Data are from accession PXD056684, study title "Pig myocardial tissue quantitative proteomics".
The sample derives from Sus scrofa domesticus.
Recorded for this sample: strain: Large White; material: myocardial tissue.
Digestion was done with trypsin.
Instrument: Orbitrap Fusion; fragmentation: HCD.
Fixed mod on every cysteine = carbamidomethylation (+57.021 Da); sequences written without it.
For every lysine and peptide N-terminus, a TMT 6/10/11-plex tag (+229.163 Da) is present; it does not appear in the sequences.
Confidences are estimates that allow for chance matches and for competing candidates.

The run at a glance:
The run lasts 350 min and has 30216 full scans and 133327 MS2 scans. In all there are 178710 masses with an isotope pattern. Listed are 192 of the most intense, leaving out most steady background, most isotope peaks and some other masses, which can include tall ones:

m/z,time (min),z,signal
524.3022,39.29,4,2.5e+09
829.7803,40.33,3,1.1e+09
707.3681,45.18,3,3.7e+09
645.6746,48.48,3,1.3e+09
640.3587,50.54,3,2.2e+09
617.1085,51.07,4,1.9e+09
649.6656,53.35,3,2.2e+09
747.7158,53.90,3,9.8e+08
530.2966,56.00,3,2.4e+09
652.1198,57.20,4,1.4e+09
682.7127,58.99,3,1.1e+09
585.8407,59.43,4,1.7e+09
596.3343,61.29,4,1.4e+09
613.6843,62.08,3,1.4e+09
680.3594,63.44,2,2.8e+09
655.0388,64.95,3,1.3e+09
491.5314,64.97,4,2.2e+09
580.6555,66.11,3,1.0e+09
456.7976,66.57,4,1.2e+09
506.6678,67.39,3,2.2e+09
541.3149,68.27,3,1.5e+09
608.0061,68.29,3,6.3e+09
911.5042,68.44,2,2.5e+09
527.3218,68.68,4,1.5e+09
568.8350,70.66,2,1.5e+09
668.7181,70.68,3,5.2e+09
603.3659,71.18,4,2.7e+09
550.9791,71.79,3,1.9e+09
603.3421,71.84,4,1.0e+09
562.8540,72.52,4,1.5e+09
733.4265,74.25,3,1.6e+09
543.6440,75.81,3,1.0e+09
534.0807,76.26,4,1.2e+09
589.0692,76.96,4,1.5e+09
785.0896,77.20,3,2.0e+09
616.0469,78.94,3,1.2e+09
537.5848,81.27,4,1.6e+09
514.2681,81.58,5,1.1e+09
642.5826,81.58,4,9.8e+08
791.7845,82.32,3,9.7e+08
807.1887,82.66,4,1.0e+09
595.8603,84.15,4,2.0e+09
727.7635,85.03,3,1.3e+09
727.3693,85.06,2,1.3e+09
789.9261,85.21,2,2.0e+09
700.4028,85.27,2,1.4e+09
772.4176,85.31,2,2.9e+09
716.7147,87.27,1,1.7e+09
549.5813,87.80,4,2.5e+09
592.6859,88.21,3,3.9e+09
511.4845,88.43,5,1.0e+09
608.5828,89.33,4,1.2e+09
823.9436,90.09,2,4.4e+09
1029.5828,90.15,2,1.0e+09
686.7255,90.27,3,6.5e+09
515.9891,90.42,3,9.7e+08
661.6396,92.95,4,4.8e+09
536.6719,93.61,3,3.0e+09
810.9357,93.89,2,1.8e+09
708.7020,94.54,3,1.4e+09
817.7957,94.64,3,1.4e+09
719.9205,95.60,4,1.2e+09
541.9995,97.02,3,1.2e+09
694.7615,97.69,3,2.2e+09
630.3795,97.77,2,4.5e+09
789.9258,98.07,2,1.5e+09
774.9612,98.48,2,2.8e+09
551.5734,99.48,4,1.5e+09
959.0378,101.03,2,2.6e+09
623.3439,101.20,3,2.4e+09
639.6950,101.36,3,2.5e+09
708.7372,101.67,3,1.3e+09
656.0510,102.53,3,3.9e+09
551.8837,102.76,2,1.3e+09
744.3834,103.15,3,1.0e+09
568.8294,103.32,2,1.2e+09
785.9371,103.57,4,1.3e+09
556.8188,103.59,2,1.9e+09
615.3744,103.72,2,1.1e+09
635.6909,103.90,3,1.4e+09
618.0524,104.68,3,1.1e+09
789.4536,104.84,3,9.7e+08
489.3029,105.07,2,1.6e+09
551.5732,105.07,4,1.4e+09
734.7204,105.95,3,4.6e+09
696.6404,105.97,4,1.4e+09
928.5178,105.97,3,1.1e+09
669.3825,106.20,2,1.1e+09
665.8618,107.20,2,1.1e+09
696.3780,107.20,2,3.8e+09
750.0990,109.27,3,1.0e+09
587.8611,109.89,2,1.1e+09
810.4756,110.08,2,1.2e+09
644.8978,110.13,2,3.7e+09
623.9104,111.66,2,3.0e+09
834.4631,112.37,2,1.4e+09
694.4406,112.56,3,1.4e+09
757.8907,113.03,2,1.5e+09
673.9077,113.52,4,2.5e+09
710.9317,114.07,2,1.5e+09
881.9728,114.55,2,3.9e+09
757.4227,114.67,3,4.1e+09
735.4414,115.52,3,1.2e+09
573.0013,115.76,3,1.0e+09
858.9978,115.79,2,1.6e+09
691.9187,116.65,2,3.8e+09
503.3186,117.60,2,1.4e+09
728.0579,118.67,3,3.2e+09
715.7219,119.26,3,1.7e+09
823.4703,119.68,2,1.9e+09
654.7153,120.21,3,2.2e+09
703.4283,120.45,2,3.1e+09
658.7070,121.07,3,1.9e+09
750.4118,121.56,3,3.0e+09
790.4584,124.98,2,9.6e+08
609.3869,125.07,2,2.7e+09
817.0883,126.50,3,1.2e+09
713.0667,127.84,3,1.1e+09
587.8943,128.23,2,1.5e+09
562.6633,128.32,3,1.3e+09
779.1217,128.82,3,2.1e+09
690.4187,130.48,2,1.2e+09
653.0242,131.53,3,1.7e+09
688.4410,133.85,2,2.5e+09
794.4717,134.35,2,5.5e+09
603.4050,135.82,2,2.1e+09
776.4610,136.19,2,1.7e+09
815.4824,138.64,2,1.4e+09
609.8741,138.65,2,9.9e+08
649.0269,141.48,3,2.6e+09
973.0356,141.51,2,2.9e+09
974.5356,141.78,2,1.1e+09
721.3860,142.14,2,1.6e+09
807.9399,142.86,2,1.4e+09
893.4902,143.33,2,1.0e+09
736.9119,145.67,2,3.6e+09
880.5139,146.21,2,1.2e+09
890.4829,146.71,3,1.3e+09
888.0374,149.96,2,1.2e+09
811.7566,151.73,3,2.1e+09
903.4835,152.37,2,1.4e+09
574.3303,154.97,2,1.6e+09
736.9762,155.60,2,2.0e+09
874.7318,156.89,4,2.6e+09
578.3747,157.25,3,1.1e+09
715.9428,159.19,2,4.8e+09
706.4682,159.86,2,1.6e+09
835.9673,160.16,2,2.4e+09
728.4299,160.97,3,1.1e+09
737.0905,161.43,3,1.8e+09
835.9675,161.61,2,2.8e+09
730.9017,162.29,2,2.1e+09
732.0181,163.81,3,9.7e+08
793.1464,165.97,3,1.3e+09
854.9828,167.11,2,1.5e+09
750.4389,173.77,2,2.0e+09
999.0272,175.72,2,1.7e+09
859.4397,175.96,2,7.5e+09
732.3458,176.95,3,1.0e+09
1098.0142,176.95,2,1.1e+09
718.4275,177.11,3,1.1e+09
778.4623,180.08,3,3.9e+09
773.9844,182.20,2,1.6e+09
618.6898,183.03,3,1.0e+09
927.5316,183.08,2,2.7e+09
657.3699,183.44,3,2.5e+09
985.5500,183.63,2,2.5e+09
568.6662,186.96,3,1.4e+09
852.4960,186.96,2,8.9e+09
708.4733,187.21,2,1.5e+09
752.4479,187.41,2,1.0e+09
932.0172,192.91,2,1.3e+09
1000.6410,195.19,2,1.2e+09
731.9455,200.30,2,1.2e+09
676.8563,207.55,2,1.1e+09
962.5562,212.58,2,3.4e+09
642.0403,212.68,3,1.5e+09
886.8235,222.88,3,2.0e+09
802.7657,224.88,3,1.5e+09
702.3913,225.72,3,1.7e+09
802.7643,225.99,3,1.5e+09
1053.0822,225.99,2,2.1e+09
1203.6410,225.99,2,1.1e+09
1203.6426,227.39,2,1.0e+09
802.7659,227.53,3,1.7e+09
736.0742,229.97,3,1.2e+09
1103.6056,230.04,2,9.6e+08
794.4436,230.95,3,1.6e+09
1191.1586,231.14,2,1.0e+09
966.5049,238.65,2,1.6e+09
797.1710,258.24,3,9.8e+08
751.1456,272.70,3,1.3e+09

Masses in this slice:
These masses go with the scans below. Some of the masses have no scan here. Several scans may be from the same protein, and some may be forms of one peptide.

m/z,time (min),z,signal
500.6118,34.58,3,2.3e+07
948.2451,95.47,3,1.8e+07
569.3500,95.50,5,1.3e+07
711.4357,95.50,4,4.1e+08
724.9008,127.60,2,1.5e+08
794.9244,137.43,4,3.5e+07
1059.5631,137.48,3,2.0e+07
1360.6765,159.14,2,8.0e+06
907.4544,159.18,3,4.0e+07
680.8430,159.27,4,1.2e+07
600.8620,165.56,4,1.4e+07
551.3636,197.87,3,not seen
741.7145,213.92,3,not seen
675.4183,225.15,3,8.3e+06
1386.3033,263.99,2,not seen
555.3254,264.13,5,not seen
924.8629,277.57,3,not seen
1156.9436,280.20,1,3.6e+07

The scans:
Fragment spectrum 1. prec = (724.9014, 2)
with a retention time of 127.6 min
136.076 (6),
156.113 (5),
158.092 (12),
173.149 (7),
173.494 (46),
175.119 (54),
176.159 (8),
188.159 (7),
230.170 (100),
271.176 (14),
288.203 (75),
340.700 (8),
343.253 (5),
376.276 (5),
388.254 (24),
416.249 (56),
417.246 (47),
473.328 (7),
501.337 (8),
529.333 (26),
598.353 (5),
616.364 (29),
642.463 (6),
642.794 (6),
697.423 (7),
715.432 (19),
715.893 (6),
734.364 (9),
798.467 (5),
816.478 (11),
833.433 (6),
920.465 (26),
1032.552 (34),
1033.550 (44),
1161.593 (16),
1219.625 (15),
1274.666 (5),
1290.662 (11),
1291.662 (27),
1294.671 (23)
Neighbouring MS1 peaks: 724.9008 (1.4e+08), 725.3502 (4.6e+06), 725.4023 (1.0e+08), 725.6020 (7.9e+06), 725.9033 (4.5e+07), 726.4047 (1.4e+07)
Potential peptides:
1) WISVTTDEIR 0.99
Annotation: y1-NH3 = 158.092, y1 = 175.119, tag ion = 230.170, y2-NH3 = 271.176, y2 = 288.203, a1 = 388.254, b1 = 416.249, y3 = 417.246, a2 = 501.337, b2 = 529.333, b3-H2O = 598.353, b3 = 616.364, b4-H2O = 697.423, b4 = 715.432, prec-H2O++ = 715.893, y6 = 734.364, b5-H2O = 798.467, b5 = 816.478, y7 = 833.433, y8 = 920.465, b7 = 1032.552, y9 = 1033.550, b8 = 1161.593

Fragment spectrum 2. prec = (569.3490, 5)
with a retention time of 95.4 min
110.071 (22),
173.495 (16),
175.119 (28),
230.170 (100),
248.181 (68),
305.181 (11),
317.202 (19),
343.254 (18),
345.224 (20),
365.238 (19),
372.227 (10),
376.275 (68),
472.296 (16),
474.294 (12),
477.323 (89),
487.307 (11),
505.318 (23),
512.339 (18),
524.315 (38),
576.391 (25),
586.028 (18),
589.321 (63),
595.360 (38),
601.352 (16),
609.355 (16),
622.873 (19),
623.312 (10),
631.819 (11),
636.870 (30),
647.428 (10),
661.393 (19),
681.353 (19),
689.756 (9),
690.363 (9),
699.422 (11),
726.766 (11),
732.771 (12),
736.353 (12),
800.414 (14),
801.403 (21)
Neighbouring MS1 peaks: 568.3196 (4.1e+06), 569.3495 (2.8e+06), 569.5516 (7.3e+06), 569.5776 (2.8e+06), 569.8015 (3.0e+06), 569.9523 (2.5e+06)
Potential peptides:
1) SPFEKPGAPGKPTITAVTK 0.99
Annotation: tag ion = 230.170, b1 = 317.202, y1 = 376.275, y2 = 477.323, KPG internal = 512.339, b5++ = 524.315, y3 = 576.391, b11+++ = 595.360, b7++ = 601.352, b8++ = 636.870, y4 = 647.428, b13+++ = 661.393, b4 = 690.363, b15+++ = 732.771

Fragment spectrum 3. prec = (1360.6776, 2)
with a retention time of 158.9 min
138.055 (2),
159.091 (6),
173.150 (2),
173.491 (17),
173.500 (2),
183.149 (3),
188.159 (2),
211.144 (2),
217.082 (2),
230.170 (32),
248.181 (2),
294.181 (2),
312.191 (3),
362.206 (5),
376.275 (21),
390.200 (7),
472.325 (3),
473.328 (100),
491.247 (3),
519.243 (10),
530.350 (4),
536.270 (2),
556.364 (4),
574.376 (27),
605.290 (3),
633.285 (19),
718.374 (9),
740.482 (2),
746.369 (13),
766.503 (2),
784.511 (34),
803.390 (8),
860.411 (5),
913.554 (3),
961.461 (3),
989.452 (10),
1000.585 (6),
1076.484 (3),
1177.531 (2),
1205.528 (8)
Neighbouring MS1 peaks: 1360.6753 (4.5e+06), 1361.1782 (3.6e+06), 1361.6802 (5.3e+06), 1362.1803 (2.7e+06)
Potential peptides:
1) CENLGGESEWSEISEPITPK 0.99
Annotation: W immonium = 159.091, PI-CO internal = 183.149, PI internal = 211.144, ES internal = 217.082, tag ion = 230.170, PIT-H2O internal = 294.181, PIT internal = 312.191, a1 = 362.206, y1 = 376.275, b1 = 390.200, y2 = 473.328, a2 = 491.247, b2 = 519.243, y3-H2O = 556.364, y3 = 574.376, a3 = 605.290, b3 = 633.285, a4 = 718.374, b4 = 746.369, y5-H2O = 766.503, y5 = 784.511, b5 = 803.390, b6 = 860.411, y6 = 913.554, a7 = 961.461, b7 = 989.452, y7 = 1000.585, b8 = 1076.484, a9 = 1177.531, b9 = 1205.528

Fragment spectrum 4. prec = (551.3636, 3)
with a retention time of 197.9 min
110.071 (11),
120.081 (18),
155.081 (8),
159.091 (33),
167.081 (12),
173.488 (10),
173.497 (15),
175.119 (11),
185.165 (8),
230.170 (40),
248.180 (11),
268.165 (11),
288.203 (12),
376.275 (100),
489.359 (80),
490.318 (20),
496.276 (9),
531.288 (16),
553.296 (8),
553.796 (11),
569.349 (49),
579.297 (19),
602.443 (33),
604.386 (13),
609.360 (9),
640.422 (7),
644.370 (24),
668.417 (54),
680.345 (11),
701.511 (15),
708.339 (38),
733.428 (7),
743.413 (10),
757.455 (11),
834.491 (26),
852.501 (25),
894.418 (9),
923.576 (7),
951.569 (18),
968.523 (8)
Potential peptides:
1) PLEVPSVVIIK 0.99
Annotation: tag ion = 230.170, y1 = 376.275, y2 = 489.359, b3 = 569.349, y3 = 602.443, a4 = 640.422, b4 = 668.417, y4 = 701.511, b6-H2O = 834.491, b6 = 852.501, a7 = 923.576, b7 = 951.569

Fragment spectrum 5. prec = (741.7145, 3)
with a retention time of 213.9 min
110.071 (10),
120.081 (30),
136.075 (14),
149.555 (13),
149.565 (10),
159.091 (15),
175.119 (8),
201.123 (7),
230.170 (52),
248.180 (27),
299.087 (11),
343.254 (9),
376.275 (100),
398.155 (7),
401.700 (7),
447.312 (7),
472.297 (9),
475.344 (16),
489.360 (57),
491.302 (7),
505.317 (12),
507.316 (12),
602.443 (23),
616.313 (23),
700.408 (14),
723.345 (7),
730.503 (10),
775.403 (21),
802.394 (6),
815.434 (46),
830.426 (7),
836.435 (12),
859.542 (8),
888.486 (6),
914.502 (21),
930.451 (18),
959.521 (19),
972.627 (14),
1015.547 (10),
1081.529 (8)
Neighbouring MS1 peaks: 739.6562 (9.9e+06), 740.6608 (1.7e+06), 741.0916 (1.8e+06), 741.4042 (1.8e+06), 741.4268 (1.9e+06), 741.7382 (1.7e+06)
Potential peptides:
1) EGAEWQLVSSAISVTTCR 0.90
Annotation: W immonium = 159.091, y1 = 175.119, tag ion = 230.170, b4 = 616.313, y6 = 723.345, b5 = 802.394, y7 = 836.435, b6 = 930.451, y10 = 1081.529
Probable co-eluting peptide: LELDDVTSNM[Oxidation]EQIIK [z=3] - y1 = 376.275, b2 = 472.297, y2 = 489.360, y3 = 602.443, b4 = 700.408, y4 = 730.503, b5 = 815.434, y5 = 859.542, b6 = 914.502, b7 = 1015.547

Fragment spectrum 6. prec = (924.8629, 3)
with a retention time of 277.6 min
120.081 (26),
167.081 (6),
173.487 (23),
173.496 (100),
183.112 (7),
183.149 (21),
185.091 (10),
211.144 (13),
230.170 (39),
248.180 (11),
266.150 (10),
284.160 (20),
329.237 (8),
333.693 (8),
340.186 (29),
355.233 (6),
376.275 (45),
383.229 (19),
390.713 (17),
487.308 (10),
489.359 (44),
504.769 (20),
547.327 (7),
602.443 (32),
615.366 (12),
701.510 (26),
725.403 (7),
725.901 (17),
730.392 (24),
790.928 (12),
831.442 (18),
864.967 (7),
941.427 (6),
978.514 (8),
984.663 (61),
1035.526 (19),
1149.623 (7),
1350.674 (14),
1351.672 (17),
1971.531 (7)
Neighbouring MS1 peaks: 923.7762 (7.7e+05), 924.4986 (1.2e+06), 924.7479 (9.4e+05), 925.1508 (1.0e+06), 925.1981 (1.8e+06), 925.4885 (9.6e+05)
Relative to scan 4, the neutral mass is about 1120.50 Da heavier. Recurring here: scan 4's y1, y2, y3 and y4.
Potential peptides:
1) VSAQN[Deamidated]TFGISDPLEVPSVVIIK 0.99
Annotation: F immonium = 120.081, PS-H2O internal = 167.081, PL-CO internal = 183.149, PS internal = 185.091, PL internal = 211.144, tag ion = 230.170, VPS-H2O internal = 266.150, VPS internal = 284.160, b1 = 329.237, PLE internal = 340.186, y1 = 376.275, VPSV internal = 383.229, b3 = 487.308, y2 = 489.359, y3 = 602.443, b4 = 615.366, y4 = 701.510, b5 = 730.392, b6 = 831.442, b7 = 978.514, y7 = 984.663, b8 = 1035.526, b11 = 1350.674, b11 isotope = 1351.672

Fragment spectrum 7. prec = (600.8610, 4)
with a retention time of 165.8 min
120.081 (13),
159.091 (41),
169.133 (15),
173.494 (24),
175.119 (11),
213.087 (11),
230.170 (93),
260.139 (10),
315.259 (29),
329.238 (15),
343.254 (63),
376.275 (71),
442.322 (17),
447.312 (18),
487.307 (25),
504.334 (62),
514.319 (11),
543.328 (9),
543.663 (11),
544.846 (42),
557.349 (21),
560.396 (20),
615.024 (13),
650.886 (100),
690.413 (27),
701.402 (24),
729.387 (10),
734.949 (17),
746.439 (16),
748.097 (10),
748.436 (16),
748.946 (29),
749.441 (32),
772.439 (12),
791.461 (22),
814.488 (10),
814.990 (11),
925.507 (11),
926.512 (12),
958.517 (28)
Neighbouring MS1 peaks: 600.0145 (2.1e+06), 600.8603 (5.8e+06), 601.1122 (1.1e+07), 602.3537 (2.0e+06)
Potential peptides:
1) IPFSGKPDPVITWQK 0.99
Annotation: F immonium = 120.081, W immonium = 159.091, PD internal = 213.087, tag ion = 230.170, a1 = 315.259, b1 = 343.254, y1 = 376.275, y2-NH3 = 487.307, y2 = 504.334, b6++ = 544.846, b8++ = 650.886, y3 = 690.413, PFSGK internal = 746.439, b10++ = 748.946, b10++ isotope = 749.441, y4 = 791.461

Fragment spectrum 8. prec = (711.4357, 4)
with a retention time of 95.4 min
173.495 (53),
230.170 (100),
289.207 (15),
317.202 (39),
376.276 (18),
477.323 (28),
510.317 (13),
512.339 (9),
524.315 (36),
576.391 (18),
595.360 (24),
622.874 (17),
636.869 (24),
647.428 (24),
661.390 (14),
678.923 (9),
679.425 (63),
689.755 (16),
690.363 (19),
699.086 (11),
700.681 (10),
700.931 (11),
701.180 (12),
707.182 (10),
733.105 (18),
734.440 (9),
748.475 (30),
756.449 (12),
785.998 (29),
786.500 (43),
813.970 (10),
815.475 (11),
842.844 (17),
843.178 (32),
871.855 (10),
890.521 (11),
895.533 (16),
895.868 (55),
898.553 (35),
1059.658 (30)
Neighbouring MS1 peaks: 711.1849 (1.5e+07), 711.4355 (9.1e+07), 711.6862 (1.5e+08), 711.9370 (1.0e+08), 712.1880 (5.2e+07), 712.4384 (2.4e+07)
Same neutral mass as scan 2, in a different charge state and at about the same time. The peaks in common include scan 2's b5++, b8++, b11+++, b13+++, y1, y2, y3 and y4.
Potential peptides:
1) SPFEKPGAPGKPTITAVTK 0.99
Annotation: tag ion = 230.170, a1 = 289.207, b1 = 317.202, y1 = 376.276, y2 = 477.323, KPG internal = 512.339, b5++ = 524.315, y3 = 576.391, b11+++ = 595.360, b8++ = 636.869, y4 = 647.428, b13+++ = 661.390, b4 = 690.363, b14+++ = 699.086, prec-NH3++++ = 707.182, y5 = 748.475, b16+++ = 756.449, y11++ = 785.998, y11++ isotope = 786.500, y18+++ = 842.844, y18+++ isotope = 843.178, y14++ = 898.553, y8 = 1059.658

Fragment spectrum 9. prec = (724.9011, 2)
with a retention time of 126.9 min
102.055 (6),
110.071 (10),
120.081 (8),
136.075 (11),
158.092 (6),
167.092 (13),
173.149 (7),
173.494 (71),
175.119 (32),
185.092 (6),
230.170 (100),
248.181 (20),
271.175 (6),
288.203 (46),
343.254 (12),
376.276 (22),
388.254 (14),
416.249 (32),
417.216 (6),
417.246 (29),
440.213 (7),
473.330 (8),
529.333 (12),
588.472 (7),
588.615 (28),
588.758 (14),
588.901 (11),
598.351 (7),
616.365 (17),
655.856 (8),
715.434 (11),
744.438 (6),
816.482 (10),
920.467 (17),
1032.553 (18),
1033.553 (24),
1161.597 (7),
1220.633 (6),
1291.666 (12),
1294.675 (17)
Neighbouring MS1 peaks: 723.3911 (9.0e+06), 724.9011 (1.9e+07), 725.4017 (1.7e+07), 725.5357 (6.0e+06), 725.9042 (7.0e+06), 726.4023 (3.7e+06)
Same precursor as scan 1. Shared peaks include scan 1's b5, b7, b8, y1, y2, y3, y8 and y9.
Potential peptides:
1) WISVTTDEIR 0.99
Annotation: E immonium = 102.055, y1-NH3 = 158.092, y1 = 175.119, tag ion = 230.170, y2-NH3 = 271.175, y2 = 288.203, a1 = 388.254, b1 = 416.249, y3 = 417.246, b2 = 529.333, b3-H2O = 598.351, b3 = 616.365, b4 = 715.434, b5 = 816.482, y8 = 920.467, b7 = 1032.553, y9 = 1033.553, b8 = 1161.597

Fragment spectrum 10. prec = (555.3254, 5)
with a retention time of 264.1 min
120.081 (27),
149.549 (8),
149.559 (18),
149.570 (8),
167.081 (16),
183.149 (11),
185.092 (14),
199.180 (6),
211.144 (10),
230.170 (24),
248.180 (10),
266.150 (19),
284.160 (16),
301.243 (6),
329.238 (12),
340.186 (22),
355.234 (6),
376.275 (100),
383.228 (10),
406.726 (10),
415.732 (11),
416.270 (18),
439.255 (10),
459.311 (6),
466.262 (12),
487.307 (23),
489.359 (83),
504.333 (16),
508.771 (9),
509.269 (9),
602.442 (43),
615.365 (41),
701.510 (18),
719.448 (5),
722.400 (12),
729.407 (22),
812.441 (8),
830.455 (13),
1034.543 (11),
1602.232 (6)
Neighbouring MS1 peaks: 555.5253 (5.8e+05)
Potential peptides:
1) VSAQNTFGISDPLEVPSVVIIK isolated at M+1 0.99
Annotation: F immonium = 120.081, PS-H2O internal = 167.081, PL-CO internal = 183.149, PS internal = 185.092, PL internal = 211.144, tag ion = 230.170, VPS-H2O internal = 266.150, VPS internal = 284.160, a1 = 301.243, b1 = 329.238, PLE internal = 340.186, y1 = 376.275, VPSV internal = 383.228, b2 = 416.270, PLEV internal = 439.255, a3 = 459.311, b3 = 487.307, y2 = 489.359, y3 = 602.442, b4 = 615.365, y4 = 701.510, b5 = 729.407, b6-H2O = 812.441, b6 = 830.455, b8 = 1034.543

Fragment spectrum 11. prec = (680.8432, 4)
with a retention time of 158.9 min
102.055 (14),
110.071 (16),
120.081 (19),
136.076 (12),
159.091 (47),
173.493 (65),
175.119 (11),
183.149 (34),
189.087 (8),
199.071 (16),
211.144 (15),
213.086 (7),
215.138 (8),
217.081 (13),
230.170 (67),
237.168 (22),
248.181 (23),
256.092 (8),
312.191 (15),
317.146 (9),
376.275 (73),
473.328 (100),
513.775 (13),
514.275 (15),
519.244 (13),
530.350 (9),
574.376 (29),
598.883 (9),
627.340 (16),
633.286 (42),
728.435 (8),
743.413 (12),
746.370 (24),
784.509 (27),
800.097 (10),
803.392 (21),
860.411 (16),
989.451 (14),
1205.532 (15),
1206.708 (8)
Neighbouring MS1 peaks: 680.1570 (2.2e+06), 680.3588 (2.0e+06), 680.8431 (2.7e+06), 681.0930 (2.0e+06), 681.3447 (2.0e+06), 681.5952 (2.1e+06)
Same neutral mass as scan 3, in a different charge state and at about the same time. Shared peaks include scan 3's b5, b6, b7, b9, y1, y2, y3 and y5.
Potential peptides:
1) CENLGGESEWSEISEPITPK 0.99
Annotation: E immonium = 102.055, W immonium = 159.091, PI-CO internal = 183.149, ES-CO internal = 189.087, ES-H2O internal = 199.071, PI internal = 211.144, IT internal = 215.138, ES internal = 217.081, tag ion = 230.170, y2++ = 237.168, PIT internal = 312.191, y1 = 376.275, y2 = 473.328, b2 = 519.244, y3 = 574.376, b3 = 633.286, b4 = 746.370, y5 = 784.509, b5 = 803.392, b6 = 860.411, b7 = 989.451, b9 = 1205.532

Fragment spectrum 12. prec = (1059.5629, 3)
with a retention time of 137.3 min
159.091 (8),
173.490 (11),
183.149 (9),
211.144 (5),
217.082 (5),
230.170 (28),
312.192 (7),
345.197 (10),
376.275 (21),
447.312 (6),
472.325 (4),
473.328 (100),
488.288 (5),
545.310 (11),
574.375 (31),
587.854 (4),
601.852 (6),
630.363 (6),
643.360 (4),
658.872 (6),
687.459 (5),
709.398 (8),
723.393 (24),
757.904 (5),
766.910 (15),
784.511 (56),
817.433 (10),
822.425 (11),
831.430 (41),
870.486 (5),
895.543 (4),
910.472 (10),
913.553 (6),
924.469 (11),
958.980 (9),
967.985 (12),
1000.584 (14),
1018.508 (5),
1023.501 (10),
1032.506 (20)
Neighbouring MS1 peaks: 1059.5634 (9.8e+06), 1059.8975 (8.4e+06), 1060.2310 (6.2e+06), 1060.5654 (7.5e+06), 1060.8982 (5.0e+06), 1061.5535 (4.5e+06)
Compared with scan 11, the neutral mass is about 456.32 Da heavier. Recurring here: that scan's y1, y2, y3 and y5.
Potential peptides:
1) VKCENLGGESEWSEISEPITPK 0.99
Annotation: W immonium = 159.091, PI-CO internal = 183.149, PI internal = 211.144, ES internal = 217.082, tag ion = 230.170, PIT internal = 312.192, y1 = 376.275, y2 = 473.328, b4++ = 488.288, b5++ = 545.310, y3 = 574.375, b6++ = 601.852, b7++ = 630.363, b8++ = 658.872, y4 = 687.459, b9++ = 723.393, b10-H2O++ = 757.904, b10++ = 766.910, y5 = 784.511, b11-H2O++ = 822.425, b11++ = 831.430, y6-H2O = 895.543, y6 = 913.553, b12++ = 924.469, b13-H2O++ = 958.980, b13++ = 967.985, y7 = 1000.584, b14-H2O++ = 1023.501, b14++ = 1032.506

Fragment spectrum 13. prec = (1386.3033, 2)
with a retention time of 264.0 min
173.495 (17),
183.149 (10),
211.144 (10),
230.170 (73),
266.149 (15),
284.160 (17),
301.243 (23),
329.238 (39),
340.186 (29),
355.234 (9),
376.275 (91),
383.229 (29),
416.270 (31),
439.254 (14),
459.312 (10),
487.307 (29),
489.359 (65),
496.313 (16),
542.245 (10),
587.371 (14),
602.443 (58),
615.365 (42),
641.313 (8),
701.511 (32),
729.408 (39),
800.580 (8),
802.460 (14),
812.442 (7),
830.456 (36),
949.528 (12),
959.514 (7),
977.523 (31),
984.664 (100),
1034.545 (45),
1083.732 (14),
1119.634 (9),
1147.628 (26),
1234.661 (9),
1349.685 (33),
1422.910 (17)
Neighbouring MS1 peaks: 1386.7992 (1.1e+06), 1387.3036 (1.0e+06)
Relative to scan 6, this peptide measures about 0.97 Da lighter. Recurring here: scan 6's b1, b3, b4, y1, y2, y3, y4 and y7. Shifted by that mass: that scan's b5 to 729.408, b6 to 830.456, b7 to 977.523, b8 to 1034.545, b11 to 1349.685.
Potential peptides:
1) VSAQNTFGISDPLEVPSVVIIK 0.99
Annotation: PL-CO internal = 183.149, PL internal = 211.144, tag ion = 230.170, VPS-H2O internal = 266.149, VPS internal = 284.160, a1 = 301.243, b1 = 329.238, PLE internal = 340.186, y1 = 376.275, VPSV internal = 383.229, b2 = 416.270, PLEV internal = 439.254, a3 = 459.312, b3 = 487.307, y2 = 489.359, PSVVI internal = 496.313, a4 = 587.371, y3 = 602.443, b4 = 615.365, y4 = 701.511, b5 = 729.408, y5 = 800.580, a6 = 802.460, b6-H2O = 812.442, b6 = 830.456, a7 = 949.528, b7-H2O = 959.514, b7 = 977.523, y7 = 984.664, b8 = 1034.545, y8 = 1083.732, a9 = 1119.634, b9 = 1147.628, b10 = 1234.661, b11 = 1349.685, y11 = 1422.910

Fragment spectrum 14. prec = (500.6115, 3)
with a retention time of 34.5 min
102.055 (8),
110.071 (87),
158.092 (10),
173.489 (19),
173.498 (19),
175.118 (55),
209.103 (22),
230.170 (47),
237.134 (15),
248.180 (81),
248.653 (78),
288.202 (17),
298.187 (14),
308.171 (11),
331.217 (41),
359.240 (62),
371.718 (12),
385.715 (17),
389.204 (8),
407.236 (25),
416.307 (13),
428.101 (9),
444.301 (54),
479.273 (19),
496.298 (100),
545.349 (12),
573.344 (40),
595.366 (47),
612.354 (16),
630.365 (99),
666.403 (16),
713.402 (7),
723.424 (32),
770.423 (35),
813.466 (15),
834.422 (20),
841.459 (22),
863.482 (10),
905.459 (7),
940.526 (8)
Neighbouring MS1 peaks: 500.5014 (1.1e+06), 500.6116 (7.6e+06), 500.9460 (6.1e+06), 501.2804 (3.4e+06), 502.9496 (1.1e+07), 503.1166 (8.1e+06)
Potential peptides:
1) TLEGM[Oxidation]GAVHALR 0.99
Annotation: E immonium = 102.055, H immonium = 110.071, y1-NH3 = 158.092, y1 = 175.118, HA internal = 209.103, tag ion = 230.170, VH internal = 237.134, y4++ = 248.653, y2 = 288.202, y5++ = 298.187, AVH internal = 308.171, b1 = 331.217, y3 = 359.240, a2 = 416.307, b2 = 444.301, y4-NH3 = 479.273, y4 = 496.298, a3 = 545.349, b3 = 573.344, y5 = 595.366, b4-H2O = 612.354, b4 = 630.365, y6 = 666.403, b5-CH4SO = 713.402, y7 = 723.424, b6-CH4SO = 770.423, b6 = 834.422, b7-CH4SO = 841.459, y9-CH4SO = 863.482, b7 = 905.459, b8-CH4SO = 940.526

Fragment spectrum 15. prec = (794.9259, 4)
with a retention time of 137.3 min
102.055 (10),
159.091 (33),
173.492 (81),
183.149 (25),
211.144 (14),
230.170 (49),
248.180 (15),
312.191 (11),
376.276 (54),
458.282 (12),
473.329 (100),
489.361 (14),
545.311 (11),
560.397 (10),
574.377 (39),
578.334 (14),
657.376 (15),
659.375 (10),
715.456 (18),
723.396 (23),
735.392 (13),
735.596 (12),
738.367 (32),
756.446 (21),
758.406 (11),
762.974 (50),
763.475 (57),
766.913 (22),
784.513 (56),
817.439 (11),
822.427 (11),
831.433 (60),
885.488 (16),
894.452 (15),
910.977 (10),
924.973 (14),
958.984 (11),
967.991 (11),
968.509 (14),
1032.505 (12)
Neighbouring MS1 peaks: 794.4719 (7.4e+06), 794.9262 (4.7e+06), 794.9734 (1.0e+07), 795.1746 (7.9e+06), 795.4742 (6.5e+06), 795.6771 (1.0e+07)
Same neutral mass as scan 12, at another charge and at about the same time. Shared peaks include scan 12's b10++, b11++, b13++, b14++, y1, y2, y3 and y5.
Potential peptides:
1) VKCENLGGESEWSEISEPITPK 0.90
Annotation: E immonium = 102.055, W immonium = 159.091, PI-CO internal = 183.149, PI internal = 211.144, tag ion = 230.170, PIT internal = 312.191, y1 = 376.276, y2 = 473.329, b5++ = 545.311, y3 = 574.377, b9++ = 723.396, b10++ = 766.913, y5 = 784.513, b11-H2O++ = 822.427, b11++ = 831.433, b13-H2O++ = 958.984, b13++ = 967.991, b14++ = 1032.505
Probable co-eluting peptide: NLEAVETLGSTSTICSDK [z=3] - y3 = 578.334, b4 = 657.376, y4 = 738.367, b5 = 756.446, b6 = 885.488

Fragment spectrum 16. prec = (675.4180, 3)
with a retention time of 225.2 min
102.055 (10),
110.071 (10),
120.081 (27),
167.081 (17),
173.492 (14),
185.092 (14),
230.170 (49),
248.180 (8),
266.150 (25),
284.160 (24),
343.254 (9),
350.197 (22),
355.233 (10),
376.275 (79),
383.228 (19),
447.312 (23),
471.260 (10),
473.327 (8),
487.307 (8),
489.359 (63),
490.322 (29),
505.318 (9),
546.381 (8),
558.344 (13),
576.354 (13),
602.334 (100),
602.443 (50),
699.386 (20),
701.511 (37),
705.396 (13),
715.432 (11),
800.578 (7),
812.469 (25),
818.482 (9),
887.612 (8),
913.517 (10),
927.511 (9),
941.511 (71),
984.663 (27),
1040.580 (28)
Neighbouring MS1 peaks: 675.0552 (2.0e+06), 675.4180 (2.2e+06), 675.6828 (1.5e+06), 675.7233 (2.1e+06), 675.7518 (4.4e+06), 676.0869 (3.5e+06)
Compared with scan 4, the neutral mass is about 372.16 Da heavier. The peaks in common include that scan's y1, y2, y3 and y4. Moved by the same mass: scan 4's b3 to 941.511 (b7 here), b4 to 1040.580 (b8 here).
Potential peptides:
1) GISDPLEVPSVVIIK 0.99
Annotation: E immonium = 102.055, PS-H2O internal = 167.081, PS internal = 185.092, tag ion = 230.170, VPS-H2O internal = 266.150, VPS internal = 284.160, y1 = 376.275, VPSV internal = 383.228, b3 = 487.307, y2 = 489.359, b4 = 602.334, y3 = 602.443, b5 = 699.386, y4 = 701.511, y5 = 800.578, b6 = 812.469, y6 = 887.612, a7 = 913.517, b7 = 941.511, y7 = 984.663, b8 = 1040.580

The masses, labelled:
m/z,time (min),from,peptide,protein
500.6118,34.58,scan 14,TLEGM[Oxidation]GAVHALR,Titin (A0A8D1CN76)
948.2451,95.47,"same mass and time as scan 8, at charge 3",SPFEKPGAPGKPTITAVTK,Titin (A0A8D1CN76)
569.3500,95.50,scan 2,SPFEKPGAPGKPTITAVTK,Titin (A0A8D1CN76)
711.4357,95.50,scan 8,SPFEKPGAPGKPTITAVTK,Titin (A0A8D1CN76)
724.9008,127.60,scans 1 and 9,WISVTTDEIR,Titin (A0A8D1CN76)
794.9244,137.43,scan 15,VKCENLGGESEWSEISEPITPK,Titin (A0A8D1CN76)
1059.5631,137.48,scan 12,VKCENLGGESEWSEISEPITPK,Titin (A0A8D1CN76)
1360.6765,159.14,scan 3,CENLGGESEWSEISEPITPK,Titin (A0A8D1CN76)
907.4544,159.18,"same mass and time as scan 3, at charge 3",CENLGGESEWSEISEPITPK,Titin (A0A8D1CN76)
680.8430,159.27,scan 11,CENLGGESEWSEISEPITPK,Titin (A0A8D1CN76)
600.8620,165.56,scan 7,IPFSGKPDPVITWQK,Titin (A0A8D1CN76)
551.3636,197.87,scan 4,PLEVPSVVIIK,Titin (A0A8D1CN76)
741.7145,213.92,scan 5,EGAEWQLVSSAISVTTCR,Titin (A0A8D1CN76)
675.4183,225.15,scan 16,GISDPLEVPSVVIIK,Titin (A0A8D1CN76)
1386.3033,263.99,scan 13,VSAQNTFGISDPLEVPSVVIIK,Titin (A0A8D1CN76)
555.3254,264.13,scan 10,VSAQNTFGISDPLEVPSVVIIK isolated at M+1,Titin (A0A8D1CN76)
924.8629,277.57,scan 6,VSAQN[Deamidated]TFGISDPLEVPSVVIIK,Titin (A0A8D1CN76)
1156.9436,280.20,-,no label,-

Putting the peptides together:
- Scans 1, 2, 3, 4, 5, 6, 7, 8, 9, 10, 11, 12, 13, 14, 15 and 16: 10 peptides of Titin (A0A8D1CN76). These scans cover residues 24364-24381, 24395-24435, 24468-24477, 24496-24517, 24627-24638 and 24646-24660 of its 27023 residues.